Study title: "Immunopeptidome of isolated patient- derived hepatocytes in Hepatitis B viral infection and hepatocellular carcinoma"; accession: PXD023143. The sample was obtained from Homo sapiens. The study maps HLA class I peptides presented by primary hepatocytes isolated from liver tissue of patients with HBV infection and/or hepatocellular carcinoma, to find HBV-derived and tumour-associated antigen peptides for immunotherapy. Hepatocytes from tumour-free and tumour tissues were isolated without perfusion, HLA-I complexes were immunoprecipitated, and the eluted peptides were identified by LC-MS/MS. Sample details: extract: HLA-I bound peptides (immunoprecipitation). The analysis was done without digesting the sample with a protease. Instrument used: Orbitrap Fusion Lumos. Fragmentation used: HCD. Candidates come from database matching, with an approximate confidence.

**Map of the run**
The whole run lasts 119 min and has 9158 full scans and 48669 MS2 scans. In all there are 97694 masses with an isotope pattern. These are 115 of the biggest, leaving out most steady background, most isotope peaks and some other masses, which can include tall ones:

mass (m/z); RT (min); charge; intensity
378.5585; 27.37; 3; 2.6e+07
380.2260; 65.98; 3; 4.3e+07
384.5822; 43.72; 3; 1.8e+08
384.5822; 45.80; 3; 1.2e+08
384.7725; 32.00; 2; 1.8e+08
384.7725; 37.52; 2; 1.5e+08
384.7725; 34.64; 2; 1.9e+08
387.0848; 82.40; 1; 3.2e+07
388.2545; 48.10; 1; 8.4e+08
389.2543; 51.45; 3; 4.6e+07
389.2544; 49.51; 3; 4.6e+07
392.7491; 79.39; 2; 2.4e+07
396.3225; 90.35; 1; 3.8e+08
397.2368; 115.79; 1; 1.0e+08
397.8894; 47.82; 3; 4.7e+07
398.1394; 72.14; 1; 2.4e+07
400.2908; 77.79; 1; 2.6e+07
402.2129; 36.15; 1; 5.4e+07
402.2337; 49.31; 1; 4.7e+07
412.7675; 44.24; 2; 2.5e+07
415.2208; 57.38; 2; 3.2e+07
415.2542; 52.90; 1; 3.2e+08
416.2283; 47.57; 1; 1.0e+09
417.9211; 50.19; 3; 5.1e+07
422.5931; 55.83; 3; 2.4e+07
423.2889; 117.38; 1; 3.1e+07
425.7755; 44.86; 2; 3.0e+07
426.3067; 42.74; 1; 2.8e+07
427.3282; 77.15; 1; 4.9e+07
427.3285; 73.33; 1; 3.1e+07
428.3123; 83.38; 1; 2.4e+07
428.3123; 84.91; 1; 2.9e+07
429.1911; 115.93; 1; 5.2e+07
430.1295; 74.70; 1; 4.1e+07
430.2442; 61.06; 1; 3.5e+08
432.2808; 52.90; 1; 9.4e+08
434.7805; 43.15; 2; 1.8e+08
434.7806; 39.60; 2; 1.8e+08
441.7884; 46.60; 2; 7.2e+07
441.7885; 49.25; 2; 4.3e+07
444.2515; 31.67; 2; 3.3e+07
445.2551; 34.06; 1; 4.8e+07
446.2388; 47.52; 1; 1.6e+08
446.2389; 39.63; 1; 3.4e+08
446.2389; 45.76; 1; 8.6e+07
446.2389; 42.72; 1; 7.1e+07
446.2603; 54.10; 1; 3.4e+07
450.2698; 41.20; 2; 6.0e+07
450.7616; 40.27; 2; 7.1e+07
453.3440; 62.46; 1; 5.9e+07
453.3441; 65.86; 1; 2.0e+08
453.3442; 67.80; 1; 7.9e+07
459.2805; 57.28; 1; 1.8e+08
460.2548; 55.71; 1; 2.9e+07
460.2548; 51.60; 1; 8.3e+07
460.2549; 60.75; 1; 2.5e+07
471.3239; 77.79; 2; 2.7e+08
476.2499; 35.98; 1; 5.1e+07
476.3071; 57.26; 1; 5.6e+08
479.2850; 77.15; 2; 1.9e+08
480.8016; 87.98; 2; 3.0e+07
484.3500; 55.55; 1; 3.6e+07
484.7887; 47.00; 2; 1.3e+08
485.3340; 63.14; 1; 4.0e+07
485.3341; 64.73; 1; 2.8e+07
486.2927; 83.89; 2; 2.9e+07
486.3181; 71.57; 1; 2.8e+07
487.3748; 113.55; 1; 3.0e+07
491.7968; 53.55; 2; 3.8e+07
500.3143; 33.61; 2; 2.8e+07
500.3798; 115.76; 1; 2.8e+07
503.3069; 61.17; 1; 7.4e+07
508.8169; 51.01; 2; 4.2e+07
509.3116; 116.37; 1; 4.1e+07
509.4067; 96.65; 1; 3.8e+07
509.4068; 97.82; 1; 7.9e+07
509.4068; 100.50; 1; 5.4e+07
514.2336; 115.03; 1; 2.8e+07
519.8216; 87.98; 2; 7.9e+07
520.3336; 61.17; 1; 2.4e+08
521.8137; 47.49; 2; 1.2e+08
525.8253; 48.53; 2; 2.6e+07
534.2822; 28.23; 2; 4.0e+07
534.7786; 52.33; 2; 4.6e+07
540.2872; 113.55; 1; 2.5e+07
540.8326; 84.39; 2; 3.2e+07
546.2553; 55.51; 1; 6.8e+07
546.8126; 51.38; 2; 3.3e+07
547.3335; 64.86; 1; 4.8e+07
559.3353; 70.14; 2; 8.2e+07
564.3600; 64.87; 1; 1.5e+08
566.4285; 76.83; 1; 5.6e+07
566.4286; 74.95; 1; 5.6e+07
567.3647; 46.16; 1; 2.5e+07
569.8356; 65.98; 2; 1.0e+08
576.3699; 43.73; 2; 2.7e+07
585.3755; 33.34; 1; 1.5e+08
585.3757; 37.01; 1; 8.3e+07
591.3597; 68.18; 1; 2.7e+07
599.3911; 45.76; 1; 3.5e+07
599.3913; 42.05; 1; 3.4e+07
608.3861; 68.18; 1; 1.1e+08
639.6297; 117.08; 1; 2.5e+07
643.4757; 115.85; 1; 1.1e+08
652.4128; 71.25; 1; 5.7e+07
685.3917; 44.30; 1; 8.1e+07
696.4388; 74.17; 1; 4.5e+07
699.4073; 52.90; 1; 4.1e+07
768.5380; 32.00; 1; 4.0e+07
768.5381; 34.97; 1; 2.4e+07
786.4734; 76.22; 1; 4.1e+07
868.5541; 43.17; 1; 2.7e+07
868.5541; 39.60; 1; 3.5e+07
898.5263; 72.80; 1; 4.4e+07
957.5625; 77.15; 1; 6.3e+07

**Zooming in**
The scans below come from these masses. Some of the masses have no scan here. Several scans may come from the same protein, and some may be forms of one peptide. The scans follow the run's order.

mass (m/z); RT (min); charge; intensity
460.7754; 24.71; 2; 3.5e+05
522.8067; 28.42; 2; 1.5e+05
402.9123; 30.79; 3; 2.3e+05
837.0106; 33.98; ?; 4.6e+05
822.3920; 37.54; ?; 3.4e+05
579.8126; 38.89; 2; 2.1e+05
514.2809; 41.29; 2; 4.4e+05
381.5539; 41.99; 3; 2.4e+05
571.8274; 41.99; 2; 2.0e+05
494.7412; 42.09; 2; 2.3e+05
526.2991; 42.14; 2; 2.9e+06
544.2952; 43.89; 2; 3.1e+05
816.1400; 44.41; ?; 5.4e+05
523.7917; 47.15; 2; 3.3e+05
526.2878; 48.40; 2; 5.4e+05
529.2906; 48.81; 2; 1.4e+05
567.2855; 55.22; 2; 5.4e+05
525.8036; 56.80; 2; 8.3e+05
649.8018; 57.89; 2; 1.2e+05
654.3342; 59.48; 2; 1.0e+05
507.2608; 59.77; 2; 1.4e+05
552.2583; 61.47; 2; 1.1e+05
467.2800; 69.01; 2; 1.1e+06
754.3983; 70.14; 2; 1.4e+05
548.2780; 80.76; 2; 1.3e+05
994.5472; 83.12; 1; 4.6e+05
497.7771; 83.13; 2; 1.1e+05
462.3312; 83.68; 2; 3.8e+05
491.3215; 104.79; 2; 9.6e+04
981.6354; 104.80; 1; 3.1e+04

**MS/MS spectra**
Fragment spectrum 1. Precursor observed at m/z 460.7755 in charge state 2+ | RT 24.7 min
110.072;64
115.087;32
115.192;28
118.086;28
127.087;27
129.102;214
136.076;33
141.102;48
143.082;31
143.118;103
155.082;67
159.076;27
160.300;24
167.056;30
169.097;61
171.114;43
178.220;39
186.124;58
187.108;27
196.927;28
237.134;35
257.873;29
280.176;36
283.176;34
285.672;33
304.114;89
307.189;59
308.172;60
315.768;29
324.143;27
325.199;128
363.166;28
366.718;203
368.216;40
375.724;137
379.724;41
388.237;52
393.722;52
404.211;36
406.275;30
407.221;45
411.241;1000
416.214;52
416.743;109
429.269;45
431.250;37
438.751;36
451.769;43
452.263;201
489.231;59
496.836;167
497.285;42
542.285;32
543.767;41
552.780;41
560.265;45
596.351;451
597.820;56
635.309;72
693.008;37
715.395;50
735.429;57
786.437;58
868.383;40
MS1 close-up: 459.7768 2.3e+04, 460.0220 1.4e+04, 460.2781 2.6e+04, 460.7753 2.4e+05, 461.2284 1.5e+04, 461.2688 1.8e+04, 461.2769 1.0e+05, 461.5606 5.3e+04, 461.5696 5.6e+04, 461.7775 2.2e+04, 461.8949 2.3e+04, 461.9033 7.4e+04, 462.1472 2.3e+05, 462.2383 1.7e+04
Marked peaks:
y_1 +V 118.086
y_6 596.351
b_2 +AP 169.097
b_3 +R 325.199
b_7^2+ 366.718
y_2-18 171.114
y_7-17 735.429
y_7-17^2+ 368.216
y_8-17^2+ 416.743
b_3-18 307.189
b_3-17 308.172
b_7-17 715.395
b_8-17 786.437
b_8-17^2+ 393.722
a_2 141.102
precursor-18^2+ 451.769
precursor-17^2+ 452.263
Likeliest peptide: APRPGPRAV (toss-up)

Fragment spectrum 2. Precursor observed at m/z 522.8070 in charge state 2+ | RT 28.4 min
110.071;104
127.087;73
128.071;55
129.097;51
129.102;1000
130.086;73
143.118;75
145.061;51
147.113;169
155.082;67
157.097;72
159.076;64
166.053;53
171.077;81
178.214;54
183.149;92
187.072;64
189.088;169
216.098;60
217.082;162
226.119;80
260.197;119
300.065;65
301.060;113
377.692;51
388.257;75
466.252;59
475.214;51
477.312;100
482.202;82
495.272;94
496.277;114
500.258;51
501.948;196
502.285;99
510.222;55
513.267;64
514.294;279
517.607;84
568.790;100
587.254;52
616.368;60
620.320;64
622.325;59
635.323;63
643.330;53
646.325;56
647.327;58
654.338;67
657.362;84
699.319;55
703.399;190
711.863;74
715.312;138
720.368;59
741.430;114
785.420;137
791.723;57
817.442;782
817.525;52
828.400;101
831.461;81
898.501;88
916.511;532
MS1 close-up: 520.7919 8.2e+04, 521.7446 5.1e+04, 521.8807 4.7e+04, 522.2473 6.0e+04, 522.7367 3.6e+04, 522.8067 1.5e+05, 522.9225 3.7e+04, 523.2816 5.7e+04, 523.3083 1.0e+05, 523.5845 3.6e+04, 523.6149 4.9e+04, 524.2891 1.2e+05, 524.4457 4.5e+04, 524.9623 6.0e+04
Marked peaks:
y_1 +K 147.113
y_2 +L 260.197
y_3 +Q 388.257
y_5 +EV 616.368
y_6 +S 703.399
y_7 +N 817.442
y_8 +V 916.511
b_6 657.362
b_7 +Q 785.420
b_8 +L 898.501
y_1-18 129.102
y_1-17 130.086
precursor-17^2+ 514.294
Likeliest peptide: KVNSEVQLK (near certain)

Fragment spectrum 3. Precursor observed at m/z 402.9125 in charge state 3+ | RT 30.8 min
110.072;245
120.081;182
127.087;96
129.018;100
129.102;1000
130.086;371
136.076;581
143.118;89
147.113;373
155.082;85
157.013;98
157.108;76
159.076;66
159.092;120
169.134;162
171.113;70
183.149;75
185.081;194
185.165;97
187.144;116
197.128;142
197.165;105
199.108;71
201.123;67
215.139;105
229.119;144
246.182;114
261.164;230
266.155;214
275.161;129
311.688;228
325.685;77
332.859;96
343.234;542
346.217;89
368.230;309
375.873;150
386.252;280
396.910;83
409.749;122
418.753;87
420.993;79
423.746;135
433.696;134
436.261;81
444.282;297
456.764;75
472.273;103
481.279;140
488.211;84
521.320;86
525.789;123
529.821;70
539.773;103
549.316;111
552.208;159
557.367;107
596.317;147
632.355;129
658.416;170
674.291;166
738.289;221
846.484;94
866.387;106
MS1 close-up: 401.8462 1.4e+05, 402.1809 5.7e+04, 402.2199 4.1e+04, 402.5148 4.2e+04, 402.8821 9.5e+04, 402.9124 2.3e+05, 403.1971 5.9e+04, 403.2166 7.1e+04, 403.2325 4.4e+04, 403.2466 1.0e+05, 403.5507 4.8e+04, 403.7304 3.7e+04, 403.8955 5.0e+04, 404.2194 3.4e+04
Marked peaks:
y_1 +K 147.113
y_2 +V 246.182
y_3 +P 343.234
y_4 +T 444.282
y_5 +I 557.367
y_6 +T 658.416
b_3 +RTK 386.252
b_4 +Y 549.316
b_4^2+ 275.161
b_5^2+ +T 325.685
b_8^2+ +ITP 481.279
y_1-18 129.102
y_1-17 130.086
b_4-18^2+ 266.155
b_5-18 632.355
b_7-18 846.484
b_7-18^2+ 423.746
b_8-18^2+ 472.273
a_4 521.320
precursor-18^3+ 396.910
imm Y 136.076
Likeliest peptide: RTKYTITPVK (near certain)

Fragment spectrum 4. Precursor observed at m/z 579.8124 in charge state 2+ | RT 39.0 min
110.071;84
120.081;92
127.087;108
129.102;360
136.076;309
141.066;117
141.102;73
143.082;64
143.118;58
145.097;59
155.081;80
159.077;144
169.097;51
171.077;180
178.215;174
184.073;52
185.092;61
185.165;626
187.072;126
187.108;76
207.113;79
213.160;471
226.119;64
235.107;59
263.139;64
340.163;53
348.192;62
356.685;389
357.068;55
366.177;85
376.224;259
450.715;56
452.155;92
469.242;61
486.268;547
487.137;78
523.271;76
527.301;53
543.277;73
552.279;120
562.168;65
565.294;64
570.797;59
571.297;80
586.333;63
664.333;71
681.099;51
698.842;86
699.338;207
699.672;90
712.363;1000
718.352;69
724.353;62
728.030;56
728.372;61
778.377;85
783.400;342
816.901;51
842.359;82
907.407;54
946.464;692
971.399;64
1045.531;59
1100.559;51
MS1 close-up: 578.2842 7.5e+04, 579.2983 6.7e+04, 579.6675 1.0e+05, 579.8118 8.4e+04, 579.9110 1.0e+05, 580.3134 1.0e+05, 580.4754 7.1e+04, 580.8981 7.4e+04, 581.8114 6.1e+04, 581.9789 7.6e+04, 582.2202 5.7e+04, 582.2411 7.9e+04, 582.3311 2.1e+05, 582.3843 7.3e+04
Marked peaks:
y_4 486.268
y_6 +PE 712.363
y_6^2+ 356.685
y_7 +A 783.400
y_8 +Y 946.464
y_9 +V 1045.531
y_9^2+ 523.271
b_2 +IV 213.160
b_3 +Y 376.224
y_1-18 129.102
y_4-17 469.242
a_2 185.165
precursor-17^2+ 571.297
int. AP-28 141.102
int. AP 169.097
int. YA-28 207.113
int. YA 235.107
int. VY 263.139
int. PNQ 340.163
imm Y 136.076
Likeliest peptide: IVYAPEPNQK (near certain)

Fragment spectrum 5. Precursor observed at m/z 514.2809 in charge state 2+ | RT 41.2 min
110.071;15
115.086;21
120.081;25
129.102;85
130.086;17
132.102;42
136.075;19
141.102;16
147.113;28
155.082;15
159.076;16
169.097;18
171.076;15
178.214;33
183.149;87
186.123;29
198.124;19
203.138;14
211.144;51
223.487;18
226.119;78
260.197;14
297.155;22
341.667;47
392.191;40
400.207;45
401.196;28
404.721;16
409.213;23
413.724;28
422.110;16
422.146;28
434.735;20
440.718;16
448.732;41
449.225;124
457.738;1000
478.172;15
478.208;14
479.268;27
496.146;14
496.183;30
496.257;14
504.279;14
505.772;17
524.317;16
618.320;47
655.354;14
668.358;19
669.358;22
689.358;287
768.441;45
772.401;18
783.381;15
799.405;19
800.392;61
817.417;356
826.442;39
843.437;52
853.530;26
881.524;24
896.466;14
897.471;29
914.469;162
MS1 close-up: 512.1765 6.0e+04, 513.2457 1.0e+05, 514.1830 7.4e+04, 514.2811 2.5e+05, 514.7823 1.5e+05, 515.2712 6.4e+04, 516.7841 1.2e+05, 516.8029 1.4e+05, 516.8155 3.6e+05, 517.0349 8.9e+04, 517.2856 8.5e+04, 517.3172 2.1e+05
Marked peaks:
y_1 +L 132.102
y_4 +RDT 504.279
y_5 +N 618.320
y_6 +A 689.358
y_7 +Q 817.417
y_7^2+ 409.213
y_8 +P 914.469
y_8^2+ 457.738
b_2 +LP 211.144
b_8 896.466
b_8^2+ 448.732
y_7-18 799.405
y_7-17 800.392
y_7-18^2+ 400.207
y_8-17^2+ 449.225
a_2 183.149
precursor-17^2+ 505.772
int. PQ-28 198.124
int. PQ 226.119
int. PQA 297.155
Likeliest peptide: LPQANRDTL (near certain)

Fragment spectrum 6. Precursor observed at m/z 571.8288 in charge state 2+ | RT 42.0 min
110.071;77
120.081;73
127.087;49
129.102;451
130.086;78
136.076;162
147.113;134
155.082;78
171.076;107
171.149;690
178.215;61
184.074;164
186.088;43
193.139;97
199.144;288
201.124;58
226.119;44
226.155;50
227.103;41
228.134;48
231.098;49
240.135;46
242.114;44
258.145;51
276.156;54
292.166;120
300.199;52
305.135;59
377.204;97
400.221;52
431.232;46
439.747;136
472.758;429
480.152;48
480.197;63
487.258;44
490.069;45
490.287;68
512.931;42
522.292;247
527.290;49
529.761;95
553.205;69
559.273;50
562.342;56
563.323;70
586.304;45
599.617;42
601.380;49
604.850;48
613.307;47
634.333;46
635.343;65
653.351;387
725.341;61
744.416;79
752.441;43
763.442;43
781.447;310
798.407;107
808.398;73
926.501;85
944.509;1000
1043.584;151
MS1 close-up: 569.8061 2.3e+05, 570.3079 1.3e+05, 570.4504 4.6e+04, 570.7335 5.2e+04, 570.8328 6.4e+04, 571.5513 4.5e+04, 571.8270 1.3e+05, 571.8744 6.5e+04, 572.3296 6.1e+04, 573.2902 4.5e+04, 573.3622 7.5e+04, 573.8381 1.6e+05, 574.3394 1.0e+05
Marked peaks:
y_1 +K 147.113
y_2 +E 276.156
y_3 +T 377.204
y_4 +L 490.287
y_5 +Y 653.351
y_6 +K 781.447
y_7 +Y 944.509
y_7^2+ 472.758
y_8 +V 1043.584
y_8^2+ 522.292
b_2 +VV 199.144
y_1-18 129.102
y_1-17 130.086
y_2-18 258.145
y_6-18 763.442
y_7-18 926.501
a_2 171.149
int. TE 231.098
int. YK 292.166
imm Y 136.076
Likeliest peptide: VVYKYLTEK (near certain)

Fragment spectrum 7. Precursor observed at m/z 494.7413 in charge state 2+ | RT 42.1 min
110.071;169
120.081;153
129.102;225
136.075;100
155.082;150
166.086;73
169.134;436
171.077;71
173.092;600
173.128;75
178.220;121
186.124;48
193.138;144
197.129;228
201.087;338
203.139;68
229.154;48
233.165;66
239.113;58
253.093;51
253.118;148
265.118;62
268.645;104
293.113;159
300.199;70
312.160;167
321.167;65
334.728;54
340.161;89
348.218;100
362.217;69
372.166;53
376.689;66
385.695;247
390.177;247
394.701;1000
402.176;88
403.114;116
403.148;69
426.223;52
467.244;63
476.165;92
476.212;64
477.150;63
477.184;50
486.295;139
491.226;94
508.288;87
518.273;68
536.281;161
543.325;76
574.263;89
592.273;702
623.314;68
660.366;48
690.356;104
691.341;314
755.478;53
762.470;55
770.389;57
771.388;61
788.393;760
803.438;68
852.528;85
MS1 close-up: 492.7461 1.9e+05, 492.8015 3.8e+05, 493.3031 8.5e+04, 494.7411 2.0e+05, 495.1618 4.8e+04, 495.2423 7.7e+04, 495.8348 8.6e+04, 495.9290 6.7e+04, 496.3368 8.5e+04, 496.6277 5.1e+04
Marked peaks:
y_1 +F 166.086
y_2 +S 253.118
y_3 +H 390.177
y_4 +T 491.226
y_5 +T 592.273
y_6 +V 691.341
y_7 +P 788.393
y_7^2+ 394.701
b_2 +AE 201.087
y_3-18 372.166
y_5-18 574.263
y_7-18 770.389
y_7-18^2+ 385.695
a_2 173.092
int. PV-28 169.134
int. PV 197.129
int. TH 239.113
int. TTH 340.161
int. PVTTH 536.281
int. PVTTHS 623.314
imm H 110.071
imm F 120.081
Likeliest peptide: AEPVTTHSF (near certain)

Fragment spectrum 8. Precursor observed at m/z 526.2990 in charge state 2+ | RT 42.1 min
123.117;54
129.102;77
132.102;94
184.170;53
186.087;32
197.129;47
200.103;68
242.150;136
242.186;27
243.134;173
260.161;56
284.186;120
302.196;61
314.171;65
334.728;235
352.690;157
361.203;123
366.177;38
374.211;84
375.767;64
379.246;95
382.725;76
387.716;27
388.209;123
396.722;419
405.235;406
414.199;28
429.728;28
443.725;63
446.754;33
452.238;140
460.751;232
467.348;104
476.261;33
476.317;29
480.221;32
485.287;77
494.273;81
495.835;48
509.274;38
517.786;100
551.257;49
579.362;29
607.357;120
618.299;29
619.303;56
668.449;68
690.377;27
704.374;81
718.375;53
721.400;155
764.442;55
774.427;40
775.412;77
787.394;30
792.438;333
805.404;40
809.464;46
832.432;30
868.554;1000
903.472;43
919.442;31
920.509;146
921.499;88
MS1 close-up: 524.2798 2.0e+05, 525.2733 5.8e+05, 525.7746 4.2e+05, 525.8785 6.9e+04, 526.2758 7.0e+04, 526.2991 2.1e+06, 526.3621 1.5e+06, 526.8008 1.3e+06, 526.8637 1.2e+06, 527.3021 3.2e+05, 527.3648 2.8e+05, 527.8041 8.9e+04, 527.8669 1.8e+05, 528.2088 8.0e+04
Marked peaks:
y_1 +L 132.102
y_2 +Q 260.161
b_2 +KL 242.186
b_3 +H 379.246
b_4 +D 494.273
b_5 +I 607.357
b_6 +N 721.400
b_6^2+ 361.203
b_7 +A 792.438
b_7^2+ 396.722
b_8^2+ +Q 460.751
y_2-18 242.150
y_2-17 243.134
y_3-17 314.171
b_4-18 476.261
b_6-17 704.374
b_6-17^2+ 352.690
b_7-18 774.427
b_7-17 775.412
b_7-18^2+ 387.716
b_7-17^2+ 388.209
b_8-17 903.472
b_8-17^2+ 452.238
a_5 579.362
a_7 764.442
precursor-17^2+ 517.786
int. NA 186.087
int. AQ 200.103
int. LHD 366.177
int. DINA 414.199
int. HDIN 480.221
Likeliest peptide: KLHDINAQL (near certain)

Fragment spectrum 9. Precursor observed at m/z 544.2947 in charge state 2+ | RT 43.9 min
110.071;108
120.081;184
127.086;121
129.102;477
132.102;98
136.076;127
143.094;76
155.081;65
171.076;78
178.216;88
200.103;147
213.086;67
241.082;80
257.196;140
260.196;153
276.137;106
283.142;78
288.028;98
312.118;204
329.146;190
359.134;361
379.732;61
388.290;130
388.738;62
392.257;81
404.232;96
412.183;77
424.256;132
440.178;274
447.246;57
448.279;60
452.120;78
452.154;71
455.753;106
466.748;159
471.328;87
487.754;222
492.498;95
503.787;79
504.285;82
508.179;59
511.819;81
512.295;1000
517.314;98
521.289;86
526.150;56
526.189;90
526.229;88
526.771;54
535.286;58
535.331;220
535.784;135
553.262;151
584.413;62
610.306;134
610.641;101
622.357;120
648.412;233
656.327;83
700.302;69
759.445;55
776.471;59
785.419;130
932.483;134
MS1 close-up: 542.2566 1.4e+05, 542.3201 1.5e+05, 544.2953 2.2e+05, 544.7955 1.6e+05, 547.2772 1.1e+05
Marked peaks:
y_1 +L 132.102
y_2 +K 260.196
y_3 +K 388.290
y_4 +M[Oxidation] 535.331
y_5 +I 648.412
y_6 +Q 776.471
y_6^2+ 388.738
y_7^2+ +A 424.256
b_2 +[Gln->pyro-Glu]-QE 241.082
b_3 +A 312.118
b_4 +Q 440.178
b_5 +I 553.262
b_6 +M[Oxidation] 700.302
y_4-64 471.328
y_4-18 517.314
y_5-64 584.413
y_6-17 759.445
y_7-64^2+ 392.257
a_2 213.086
a_4 412.183
precursor-64^2+ 512.295
precursor-18^2+ 535.286
precursor-17^2+ 535.784
int. EAQ 329.146
int. M[Oxidation]KK 404.232
Likeliest peptide: [Gln->pyro-Glu]-QEAQIM[Oxidation]KKL (near certain)

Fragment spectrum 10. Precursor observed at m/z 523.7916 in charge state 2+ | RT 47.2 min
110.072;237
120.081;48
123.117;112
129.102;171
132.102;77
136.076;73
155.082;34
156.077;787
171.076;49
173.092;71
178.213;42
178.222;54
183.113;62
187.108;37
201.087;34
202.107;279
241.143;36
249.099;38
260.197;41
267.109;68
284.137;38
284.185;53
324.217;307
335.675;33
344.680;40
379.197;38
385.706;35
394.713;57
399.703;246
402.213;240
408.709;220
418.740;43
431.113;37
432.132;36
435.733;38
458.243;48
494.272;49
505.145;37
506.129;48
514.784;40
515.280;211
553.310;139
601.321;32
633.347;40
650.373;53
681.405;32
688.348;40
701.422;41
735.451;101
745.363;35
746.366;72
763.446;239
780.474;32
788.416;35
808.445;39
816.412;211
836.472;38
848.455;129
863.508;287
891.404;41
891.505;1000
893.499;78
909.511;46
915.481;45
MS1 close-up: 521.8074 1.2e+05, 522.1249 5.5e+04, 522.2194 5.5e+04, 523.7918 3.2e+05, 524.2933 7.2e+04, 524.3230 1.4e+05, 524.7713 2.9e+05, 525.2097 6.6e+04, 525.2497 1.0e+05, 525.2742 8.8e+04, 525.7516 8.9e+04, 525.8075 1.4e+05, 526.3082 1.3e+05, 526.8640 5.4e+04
Marked peaks:
y_1 +H 156.077
y_2 +Q 284.137
y_4 +PL 494.272
y_7 +SVR 836.472
y_7^2+ 418.740
b_5 553.310
b_7 +PL 763.446
b_8 +Q 891.505
y_2-17 267.109
b_4-18 379.197
a_2 183.113
a_7 735.451
a_8 863.508
precursor-18^2+ 514.784
precursor-17^2+ 515.280
int. VS 187.108
imm H 110.072
Likeliest peptide: [Gln->pyro-Glu]-QVSVRPLQH (near certain)

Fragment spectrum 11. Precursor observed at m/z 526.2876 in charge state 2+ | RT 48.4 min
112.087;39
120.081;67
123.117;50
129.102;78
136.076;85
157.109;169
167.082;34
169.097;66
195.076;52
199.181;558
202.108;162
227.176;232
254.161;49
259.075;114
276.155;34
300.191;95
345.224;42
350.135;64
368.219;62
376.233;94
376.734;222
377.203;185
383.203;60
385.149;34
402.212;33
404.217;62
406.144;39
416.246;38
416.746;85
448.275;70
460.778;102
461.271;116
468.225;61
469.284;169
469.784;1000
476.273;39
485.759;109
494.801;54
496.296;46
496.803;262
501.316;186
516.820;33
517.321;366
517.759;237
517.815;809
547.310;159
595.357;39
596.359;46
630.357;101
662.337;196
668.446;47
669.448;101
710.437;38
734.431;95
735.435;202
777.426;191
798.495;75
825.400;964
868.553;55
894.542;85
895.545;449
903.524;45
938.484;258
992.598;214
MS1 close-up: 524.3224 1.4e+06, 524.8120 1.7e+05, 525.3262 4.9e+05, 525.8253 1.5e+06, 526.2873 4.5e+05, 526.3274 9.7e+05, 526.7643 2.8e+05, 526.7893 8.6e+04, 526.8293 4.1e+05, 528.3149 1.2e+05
Marked peaks:
y_2 +EK 276.155
y_3 +T 377.203
y_4 +V 476.273
y_5 +A 547.310
y_6 +D 662.337
y_7 +Y 825.400
y_8 +L 938.484
b_2 +IL 227.176
y_1-18 129.102
a_2 199.181
int. YDA 350.135
imm Y 136.076
Likeliest peptide: ILYDAVTEK (near certain)
Probable co-eluting peptide: RPELVRPAL [z=2] - b_2 254.161, y_3 300.191, b_3 383.203, b_5 595.357, y_6 668.446, y_8 894.542

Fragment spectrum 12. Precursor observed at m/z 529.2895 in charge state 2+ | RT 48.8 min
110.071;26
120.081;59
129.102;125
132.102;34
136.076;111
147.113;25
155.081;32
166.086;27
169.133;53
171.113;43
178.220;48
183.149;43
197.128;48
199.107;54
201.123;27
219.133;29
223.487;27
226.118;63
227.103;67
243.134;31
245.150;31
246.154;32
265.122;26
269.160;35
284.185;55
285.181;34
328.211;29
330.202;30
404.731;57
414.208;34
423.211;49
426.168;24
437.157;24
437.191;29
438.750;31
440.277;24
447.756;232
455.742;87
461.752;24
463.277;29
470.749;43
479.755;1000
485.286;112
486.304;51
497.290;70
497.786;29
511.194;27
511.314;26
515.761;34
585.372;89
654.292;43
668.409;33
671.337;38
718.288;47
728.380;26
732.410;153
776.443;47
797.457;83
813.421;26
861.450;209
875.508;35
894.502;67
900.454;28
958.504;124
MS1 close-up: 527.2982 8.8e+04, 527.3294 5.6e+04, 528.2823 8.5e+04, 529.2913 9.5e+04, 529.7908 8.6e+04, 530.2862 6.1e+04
Marked peaks:
y_1 +L 132.102
y_3 +PT 330.202
y_4 +R 486.304
y_5 +V 585.372
y_6 +M[Oxidation] 732.410
y_7 +E 861.450
y_8 +P 958.504
y_8^2+ 479.755
b_2 +VP 197.128
b_6 728.380
y_5-18^2+ 284.185
y_6-64 668.409
y_7-64 797.457
y_8-64 894.502
y_8-64^2+ 447.756
y_8-18^2+ 470.749
a_2 169.133
precursor-64^2+ 497.290
int. PT-28 171.113
int. PT 199.107
int. PE 227.103
Likeliest peptide: VPEM[Oxidation]VRPTL (near certain)

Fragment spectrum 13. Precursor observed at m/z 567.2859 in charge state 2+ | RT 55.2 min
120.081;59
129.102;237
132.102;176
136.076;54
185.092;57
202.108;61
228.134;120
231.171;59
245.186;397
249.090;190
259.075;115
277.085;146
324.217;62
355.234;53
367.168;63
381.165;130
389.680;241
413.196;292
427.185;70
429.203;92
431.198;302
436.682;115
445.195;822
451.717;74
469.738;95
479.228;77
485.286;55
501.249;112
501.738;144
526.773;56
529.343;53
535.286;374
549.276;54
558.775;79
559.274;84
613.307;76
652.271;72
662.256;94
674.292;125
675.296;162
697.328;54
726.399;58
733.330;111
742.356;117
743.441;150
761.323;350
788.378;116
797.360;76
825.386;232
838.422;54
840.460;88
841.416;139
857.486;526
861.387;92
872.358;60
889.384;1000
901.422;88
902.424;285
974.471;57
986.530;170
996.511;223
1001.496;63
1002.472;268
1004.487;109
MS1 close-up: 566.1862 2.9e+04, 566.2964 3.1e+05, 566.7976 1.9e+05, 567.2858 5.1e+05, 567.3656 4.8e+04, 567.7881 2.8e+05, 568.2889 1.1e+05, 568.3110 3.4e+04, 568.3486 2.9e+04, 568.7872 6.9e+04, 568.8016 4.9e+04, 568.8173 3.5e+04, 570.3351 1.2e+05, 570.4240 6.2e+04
Marked peaks:
y_1 +L 132.102
y_2 +L 245.186
y_6 743.441
y_7 +N 857.486
y_8 +E 986.530
b_2 +M[Oxidation]E 277.085
b_5 +NDR 662.256
b_6 +V 761.323
b_6^2+ 381.165
b_7 +Q 889.384
b_7^2+ 445.195
b_8 +L 1002.472
b_8^2+ 501.738
y_3-18 355.234
y_7-17 840.460
b_2-18 259.075
b_6-64 697.328
b_7-64 825.386
b_7-17 872.358
b_7-17^2+ 436.682
a_2 249.090
a_6 733.330
a_7 861.387
a_8 974.471
precursor-64^2+ 535.286
precursor-17^2+ 558.775
int. VQ 228.134
precursor-17^2+ isotope 559.274
Likeliest peptide: M[Oxidation]ENDRVQLL (near certain)

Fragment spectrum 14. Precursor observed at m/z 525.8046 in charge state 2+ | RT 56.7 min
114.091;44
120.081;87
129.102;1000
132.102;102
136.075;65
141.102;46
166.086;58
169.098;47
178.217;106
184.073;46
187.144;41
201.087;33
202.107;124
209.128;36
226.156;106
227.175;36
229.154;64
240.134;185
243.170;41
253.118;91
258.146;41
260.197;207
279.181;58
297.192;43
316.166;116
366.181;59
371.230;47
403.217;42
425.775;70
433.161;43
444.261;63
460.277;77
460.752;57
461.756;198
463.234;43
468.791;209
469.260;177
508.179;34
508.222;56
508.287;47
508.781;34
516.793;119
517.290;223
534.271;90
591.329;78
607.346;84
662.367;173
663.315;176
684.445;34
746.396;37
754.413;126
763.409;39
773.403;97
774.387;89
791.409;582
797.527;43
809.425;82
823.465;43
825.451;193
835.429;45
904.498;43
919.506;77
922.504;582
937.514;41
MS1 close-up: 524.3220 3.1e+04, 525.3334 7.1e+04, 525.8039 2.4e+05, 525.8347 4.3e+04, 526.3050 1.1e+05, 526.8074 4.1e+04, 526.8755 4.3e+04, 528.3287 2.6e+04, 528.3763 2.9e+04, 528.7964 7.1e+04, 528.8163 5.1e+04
Marked peaks:
y_1 +L 132.102
y_2 +K 260.197
y_4 +AE 460.277
y_5 +F 607.346
y_6 +F 754.413
y_7 +A 825.451
y_8 +P 922.504
y_8^2+ 461.756
b_2 +KP 226.156
b_3 +A 297.192
b_4 +F 444.261
b_5 +F 591.329
b_6 +A 662.367
b_7 +E 791.409
b_8 +K 919.506
y_1-18 114.091
y_2-17 243.170
y_3-18 371.230
y_8-18 904.498
b_2-17 209.128
b_3-18 279.181
b_7-18 773.403
b_7-17 774.387
a_7 763.409
precursor-18^2+ 516.793
precursor-17^2+ 517.290
int. PA-28 141.102
int. PA 169.098
int. AE 201.087
int. EK-18 240.134
int. EK 258.146
int. PAF 316.166
int. AFF 366.181
int. PAFF 463.234
int. PAFFA 534.271
int. PAFFAE 663.315
imm F 120.081
Likeliest peptide: KPAFFAEKL (near certain)

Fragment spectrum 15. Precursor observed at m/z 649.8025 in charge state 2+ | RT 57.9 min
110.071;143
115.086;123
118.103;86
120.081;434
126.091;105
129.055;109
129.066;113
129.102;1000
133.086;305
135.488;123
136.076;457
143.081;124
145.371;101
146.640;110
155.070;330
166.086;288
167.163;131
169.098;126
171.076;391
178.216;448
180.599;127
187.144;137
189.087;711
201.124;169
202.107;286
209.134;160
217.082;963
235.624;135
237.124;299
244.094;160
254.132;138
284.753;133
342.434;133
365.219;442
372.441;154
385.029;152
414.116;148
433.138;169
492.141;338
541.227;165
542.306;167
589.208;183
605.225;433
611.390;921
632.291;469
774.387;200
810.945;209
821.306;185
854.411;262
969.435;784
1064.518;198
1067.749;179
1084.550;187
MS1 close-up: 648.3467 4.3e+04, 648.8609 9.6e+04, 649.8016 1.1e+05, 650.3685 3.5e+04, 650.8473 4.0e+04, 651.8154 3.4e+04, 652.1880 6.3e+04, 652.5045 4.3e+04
Marked peaks:
y_1 +F 166.086
y_2 +A 237.124
y_3 +K 365.219
y_7 854.411
y_8 +D 969.435
b_2 +SE 217.082
b_7 821.306
y_9-18 1064.518
a_2 189.087
int. DM[Oxidation]ND 492.141
imm F 120.081
Likeliest peptide: SEIDM[Oxidation]NDIKAF (near certain)

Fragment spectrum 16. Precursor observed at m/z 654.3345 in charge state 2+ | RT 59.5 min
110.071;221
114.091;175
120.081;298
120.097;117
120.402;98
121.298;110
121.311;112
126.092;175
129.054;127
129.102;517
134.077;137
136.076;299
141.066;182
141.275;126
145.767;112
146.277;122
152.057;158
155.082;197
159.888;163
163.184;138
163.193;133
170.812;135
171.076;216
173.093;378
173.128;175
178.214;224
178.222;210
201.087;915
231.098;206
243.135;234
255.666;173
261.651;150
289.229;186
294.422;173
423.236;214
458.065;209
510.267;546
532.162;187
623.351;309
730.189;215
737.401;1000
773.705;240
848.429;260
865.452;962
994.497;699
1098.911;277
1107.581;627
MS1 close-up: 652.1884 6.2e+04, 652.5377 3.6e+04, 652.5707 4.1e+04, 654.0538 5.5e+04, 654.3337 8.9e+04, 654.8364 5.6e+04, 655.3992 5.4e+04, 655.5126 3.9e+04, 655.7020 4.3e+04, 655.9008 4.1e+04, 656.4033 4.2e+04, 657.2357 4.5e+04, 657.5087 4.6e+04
Marked peaks:
y_3 +RTF 423.236
y_4 +S 510.267
y_5 +L 623.351
y_6 +N 737.401
y_7 +Q 865.452
y_8 +E 994.497
y_9 +L 1107.581
b_2 +AE 201.087
y_7-17 848.429
a_2 173.093
int. EL 243.135
imm F 120.081
Likeliest peptide: AELEQNLSRTF (near certain)

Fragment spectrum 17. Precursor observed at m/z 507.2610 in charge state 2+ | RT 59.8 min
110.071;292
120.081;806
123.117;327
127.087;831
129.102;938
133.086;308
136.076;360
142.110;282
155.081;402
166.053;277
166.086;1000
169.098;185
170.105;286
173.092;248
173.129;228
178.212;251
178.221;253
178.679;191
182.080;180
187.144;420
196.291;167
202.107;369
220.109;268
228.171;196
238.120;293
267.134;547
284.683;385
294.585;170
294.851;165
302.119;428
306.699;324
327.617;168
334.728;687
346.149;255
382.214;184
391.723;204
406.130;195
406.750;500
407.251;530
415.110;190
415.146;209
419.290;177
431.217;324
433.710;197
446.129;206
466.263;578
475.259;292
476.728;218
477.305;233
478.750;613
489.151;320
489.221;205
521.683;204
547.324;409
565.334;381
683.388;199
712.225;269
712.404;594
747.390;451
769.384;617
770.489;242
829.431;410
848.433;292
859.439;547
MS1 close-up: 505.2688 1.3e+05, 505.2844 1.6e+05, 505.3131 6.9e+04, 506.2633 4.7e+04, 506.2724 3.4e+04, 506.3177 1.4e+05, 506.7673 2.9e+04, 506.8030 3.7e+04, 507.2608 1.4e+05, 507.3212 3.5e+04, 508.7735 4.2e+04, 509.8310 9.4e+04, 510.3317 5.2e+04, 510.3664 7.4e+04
Marked peaks:
y_1 +F 166.086
y_2 +T 267.134
y_4 +KA 466.263
y_5 +V 565.334
y_6 +F 712.404
y_7 +M[Oxidation] 859.439
y_8^2+ +P 478.750
b_2 +GP 155.081
b_3 +M[Oxidation] 302.119
b_7 747.390
b_8 +T 848.433
y_5-18 547.324
b_3-64 238.120
b_7-64 683.388
a_2 127.087
precursor-64^2+ 475.259
imm F 120.081
Likeliest peptide: GPM[Oxidation]FVKATF (near certain)

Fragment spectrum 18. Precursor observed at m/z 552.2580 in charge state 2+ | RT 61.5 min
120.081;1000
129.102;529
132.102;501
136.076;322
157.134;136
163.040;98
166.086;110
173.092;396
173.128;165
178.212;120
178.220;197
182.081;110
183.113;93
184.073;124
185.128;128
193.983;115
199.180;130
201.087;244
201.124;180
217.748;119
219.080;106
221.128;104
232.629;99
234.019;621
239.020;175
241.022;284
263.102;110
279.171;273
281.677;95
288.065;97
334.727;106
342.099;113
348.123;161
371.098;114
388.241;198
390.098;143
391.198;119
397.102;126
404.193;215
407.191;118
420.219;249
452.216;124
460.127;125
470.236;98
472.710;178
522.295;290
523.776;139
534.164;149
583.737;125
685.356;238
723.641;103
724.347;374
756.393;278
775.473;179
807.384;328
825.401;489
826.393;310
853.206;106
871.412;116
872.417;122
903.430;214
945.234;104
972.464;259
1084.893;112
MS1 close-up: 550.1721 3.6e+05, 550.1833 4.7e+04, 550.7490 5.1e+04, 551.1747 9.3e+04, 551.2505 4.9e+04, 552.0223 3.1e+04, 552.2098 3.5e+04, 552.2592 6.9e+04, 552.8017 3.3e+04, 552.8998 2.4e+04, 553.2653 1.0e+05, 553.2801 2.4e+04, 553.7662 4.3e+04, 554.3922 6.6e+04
Marked peaks:
y_1 +L 132.102
y_2 +F 279.171
y_4 +KD 522.295
y_5 +Y 685.356
y_6 +A 756.393
y_7 +M[Oxidation] 903.430
y_7^2+ 452.216
b_2 +AE 201.087
b_3 +M[Oxidation] 348.123
y_7-64^2+ 420.219
a_2 173.092
int. KDF 391.198
int. YKD 407.191
imm F 120.081
imm Y 136.076
Likeliest peptide: AEM[Oxidation]AYKDFL (near certain)

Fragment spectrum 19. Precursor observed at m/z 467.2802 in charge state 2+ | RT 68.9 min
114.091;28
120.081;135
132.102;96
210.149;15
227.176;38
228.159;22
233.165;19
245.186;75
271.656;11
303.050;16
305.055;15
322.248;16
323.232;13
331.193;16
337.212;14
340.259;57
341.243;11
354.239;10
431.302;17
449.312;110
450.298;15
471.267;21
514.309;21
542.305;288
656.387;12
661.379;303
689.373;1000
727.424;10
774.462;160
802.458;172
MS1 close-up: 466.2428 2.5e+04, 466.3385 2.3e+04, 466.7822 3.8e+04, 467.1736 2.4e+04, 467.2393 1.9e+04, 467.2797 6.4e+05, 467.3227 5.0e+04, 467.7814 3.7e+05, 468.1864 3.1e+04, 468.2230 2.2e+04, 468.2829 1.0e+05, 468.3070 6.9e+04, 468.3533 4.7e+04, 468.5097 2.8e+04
Marked peaks:
y_1 +L 132.102
y_2 +I 245.186
b_5 471.267
b_6 +A 542.305
b_6^2+ 271.656
b_7 +F 689.373
b_8 +I 802.458
y_1-18 114.091
y_2-18 227.176
a_6 514.309
a_7 661.379
a_8 774.462
imm F 120.081
Likeliest peptide: ARATAAFIL (very likely)

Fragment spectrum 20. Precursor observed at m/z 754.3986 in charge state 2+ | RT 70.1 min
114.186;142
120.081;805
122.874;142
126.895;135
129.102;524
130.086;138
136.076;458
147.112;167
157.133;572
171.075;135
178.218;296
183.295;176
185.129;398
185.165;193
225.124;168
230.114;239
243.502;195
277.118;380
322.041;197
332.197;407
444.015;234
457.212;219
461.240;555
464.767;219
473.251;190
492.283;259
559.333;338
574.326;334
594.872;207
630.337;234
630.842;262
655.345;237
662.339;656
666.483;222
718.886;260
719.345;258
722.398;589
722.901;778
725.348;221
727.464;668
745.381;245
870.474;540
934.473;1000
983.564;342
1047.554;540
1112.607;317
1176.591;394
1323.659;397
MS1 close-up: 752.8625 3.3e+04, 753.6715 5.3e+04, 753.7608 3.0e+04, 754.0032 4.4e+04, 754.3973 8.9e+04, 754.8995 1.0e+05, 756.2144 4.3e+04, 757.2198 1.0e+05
Marked peaks:
y_1 +K 147.112
y_3 +M[Oxidation]Y 457.212
y_5 +YV 719.345
y_7 +SK 934.473
y_8 +I 1047.554
y_9 +E 1176.591
y_10 +F 1323.659
y_10^2+ 662.339
y_11^2+ +L 718.886
b_2 +AL 185.129
b_3 +F 332.197
b_4 +E 461.240
b_5 +I 574.326
y_1-18 129.102
y_1-17 130.086
y_4-64 492.283
y_5-64 655.345
y_7-64 870.474
y_9-64 1112.607
y_10-64^2+ 630.337
a_2 157.133
precursor-64^2+ 722.398
precursor-18^2+ 745.381
int. FE 277.118
imm F 120.081
imm Y 136.076
y_10-64^2+ isotope 630.842
precursor-64^2+ isotope 722.901
Likeliest peptide: ALFEISKYVM[Oxidation]YK (near certain)

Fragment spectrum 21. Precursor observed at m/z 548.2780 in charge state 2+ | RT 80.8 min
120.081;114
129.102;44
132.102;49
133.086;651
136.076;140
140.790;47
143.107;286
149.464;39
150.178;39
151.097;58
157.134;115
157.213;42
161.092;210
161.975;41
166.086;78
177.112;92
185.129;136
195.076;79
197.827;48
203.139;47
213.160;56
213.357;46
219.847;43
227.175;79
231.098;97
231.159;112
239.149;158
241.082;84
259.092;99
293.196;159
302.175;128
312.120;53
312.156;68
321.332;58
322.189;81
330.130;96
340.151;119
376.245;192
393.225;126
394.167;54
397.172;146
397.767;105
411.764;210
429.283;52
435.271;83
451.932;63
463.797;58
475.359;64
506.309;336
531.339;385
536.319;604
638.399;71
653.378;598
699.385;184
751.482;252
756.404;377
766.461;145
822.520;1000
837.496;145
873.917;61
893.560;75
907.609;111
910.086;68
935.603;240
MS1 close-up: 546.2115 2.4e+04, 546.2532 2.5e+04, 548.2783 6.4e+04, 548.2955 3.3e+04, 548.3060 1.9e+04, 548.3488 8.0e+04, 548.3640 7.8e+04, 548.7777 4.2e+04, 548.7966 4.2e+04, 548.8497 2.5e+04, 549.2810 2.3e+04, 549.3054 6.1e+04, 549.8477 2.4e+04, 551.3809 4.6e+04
Marked peaks:
y_1 +F 166.086
y_2 +R 322.189
y_3 +I 435.271
y_4 +T 536.319
y_5 +Y 699.385
y_6 +G 756.404
b_2 +[Gln->pyro-Glu]-QE 241.082
b_3 +V 340.151
b_4 +G 397.172
a_3 312.156
imm F 120.081
imm Y 136.076
Likeliest peptide: [Gln->pyro-Glu]-QEVGYTIRF (near certain)

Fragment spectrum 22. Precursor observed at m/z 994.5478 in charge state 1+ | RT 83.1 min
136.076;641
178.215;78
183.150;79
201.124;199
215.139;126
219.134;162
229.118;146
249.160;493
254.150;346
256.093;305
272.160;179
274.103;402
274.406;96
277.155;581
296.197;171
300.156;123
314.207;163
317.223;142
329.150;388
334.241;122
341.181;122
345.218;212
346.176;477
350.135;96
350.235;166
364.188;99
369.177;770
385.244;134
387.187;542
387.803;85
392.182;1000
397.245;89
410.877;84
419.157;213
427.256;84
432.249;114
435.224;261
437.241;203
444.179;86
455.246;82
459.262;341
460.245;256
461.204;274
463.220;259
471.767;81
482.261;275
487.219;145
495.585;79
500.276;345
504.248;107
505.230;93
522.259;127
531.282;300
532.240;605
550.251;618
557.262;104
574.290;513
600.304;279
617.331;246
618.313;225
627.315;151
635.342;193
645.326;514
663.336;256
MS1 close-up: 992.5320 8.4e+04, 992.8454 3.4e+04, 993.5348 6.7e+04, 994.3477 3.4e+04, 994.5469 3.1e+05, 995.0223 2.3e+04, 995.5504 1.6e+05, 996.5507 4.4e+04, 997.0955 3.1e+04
Marked peaks:
y_2 +TV 219.134
b_2 +YL 277.155
b_3 +D 392.182
b_4 +A 463.220
b_5 +S 550.251
b_6 +L 663.336
y_2-18 201.124
y_3-18 314.207
b_5-18 532.240
b_6-18 645.326
a_2 249.160
a_3 364.188
a_4 435.224
a_5 522.259
a_6 635.342
int. ASL-18 254.150
int. DAS-18 256.093
int. ASL 272.160
int. DAS 274.103
int. LDA 300.156
int. ASLI 385.244
int. LDAS 387.187
imm Y 136.076
Likeliest peptide: YLDASLITV (near certain)

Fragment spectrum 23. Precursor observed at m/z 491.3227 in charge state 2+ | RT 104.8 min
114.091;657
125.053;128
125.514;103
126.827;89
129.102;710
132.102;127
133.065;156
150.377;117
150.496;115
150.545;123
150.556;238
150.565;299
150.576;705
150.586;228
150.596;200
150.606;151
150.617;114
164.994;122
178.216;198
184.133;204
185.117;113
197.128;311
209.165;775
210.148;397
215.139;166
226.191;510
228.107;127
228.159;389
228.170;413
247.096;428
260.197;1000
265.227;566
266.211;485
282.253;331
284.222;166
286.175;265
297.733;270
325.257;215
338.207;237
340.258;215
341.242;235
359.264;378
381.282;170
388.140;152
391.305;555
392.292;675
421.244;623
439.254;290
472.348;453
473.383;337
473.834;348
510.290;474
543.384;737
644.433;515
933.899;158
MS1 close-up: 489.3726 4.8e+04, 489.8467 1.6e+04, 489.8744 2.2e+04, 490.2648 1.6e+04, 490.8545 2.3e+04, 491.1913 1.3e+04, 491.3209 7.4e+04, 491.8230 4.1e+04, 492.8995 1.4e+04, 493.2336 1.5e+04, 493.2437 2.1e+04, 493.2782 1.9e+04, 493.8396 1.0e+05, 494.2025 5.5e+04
Marked peaks:
y_1 +L 132.102
y_2 +K 260.197
y_3 +V 359.264
y_4 +I 472.348
y_5 +A 543.384
y_6 +T 644.433
b_3 +[Gln->pyro-Glu]-QLL 338.207
b_4 +T 439.254
b_5 +A 510.290
y_1-18 114.091
b_4-18 421.244
a_2 197.128
int. LTA 286.175
Likeliest peptide: [Gln->pyro-Glu]-QLLTAIVKL (near certain)

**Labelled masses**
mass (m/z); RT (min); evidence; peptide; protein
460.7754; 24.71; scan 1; APRPGPRAV (only a guess); -
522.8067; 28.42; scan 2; KVNSEVQLK; ZNF385A
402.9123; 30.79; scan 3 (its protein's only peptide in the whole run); RTKYTITPVK; MRPL2 (rests on one peptide)
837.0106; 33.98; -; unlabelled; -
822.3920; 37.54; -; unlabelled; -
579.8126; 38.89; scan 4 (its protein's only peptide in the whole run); IVYAPEPNQK; NRP2 (rests on one peptide)
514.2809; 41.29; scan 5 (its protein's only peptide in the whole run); LPQANRDTL; RACGAP1 (rests on one peptide)
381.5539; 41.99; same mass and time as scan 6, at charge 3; VVYKYLTEK; TMEM41B
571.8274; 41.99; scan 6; VVYKYLTEK; TMEM41B
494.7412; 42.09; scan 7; AEPVTTHSF; CAV2
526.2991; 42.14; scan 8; KLHDINAQL; AP1B1
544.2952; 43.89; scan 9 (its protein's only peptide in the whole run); [Gln->pyro-Glu]-QEAQIM[Oxidation]KKL; YES1 (rests on one peptide)
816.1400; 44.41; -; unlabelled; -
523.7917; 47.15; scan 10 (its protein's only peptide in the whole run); [Gln->pyro-Glu]-QVSVRPLQH; DDOST (rests on one peptide)
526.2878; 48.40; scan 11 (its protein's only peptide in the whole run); ILYDAVTEK; EIF2AK4 (rests on one peptide)
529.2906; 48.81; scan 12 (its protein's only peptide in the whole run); VPEM[Oxidation]VRPTL; AKR1D1 (rests on one peptide)
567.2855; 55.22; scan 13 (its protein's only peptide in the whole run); M[Oxidation]ENDRVQLL; GBP1 (rests on one peptide)
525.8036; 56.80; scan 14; KPAFFAEKL; ANXA1
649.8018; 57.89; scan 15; SEIDM[Oxidation]NDIKAF; ANXA1
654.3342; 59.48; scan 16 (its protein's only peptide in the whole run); AELEQNLSRTF; EPHX2 (rests on one peptide)
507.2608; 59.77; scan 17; GPM[Oxidation]FVKATF; ECE1
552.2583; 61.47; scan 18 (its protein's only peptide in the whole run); AEM[Oxidation]AYKDFL; PIGR (rests on one peptide)
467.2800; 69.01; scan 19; ARATAAFIL; -
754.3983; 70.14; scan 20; ALFEISKYVM[Oxidation]YK; CAV2
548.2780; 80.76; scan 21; [Gln->pyro-Glu]-QEVGYTIRF; DHX8
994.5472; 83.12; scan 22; YLDASLITV; DHX8
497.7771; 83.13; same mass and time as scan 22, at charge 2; YLDASLITV; DHX8
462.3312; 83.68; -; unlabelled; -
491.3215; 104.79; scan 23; [Gln->pyro-Glu]-QLLTAIVKL; AP1B1
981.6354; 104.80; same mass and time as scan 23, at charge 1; [Gln->pyro-Glu]-QLLTAIVKL; AP1B1

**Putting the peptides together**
- Scans 7 and 20: 2 peptides of Caveolin-2 (CAV2, P51636). These scans cover residues 58-66 and 75-86 of its 162 residues.
- Scans 8 and 23: 2 peptides of AP-1 complex subunit beta-1 (AP1B1, Q10567). These scans cover residues 147-155 and 483-491 of its 949 residues.
- Scans 14 and 15: 2 peptides of Annexin A1 (ANXA1, P04083). These scans cover residues 274-282 and 304-314 of its 346 residues.
- Scans 21 and 22: 2 peptides of ATP-dependent RNA helicase DHX8 (DHX8, Q14562). These scans cover residues 640-648 and 756-764 of its 1220 residues.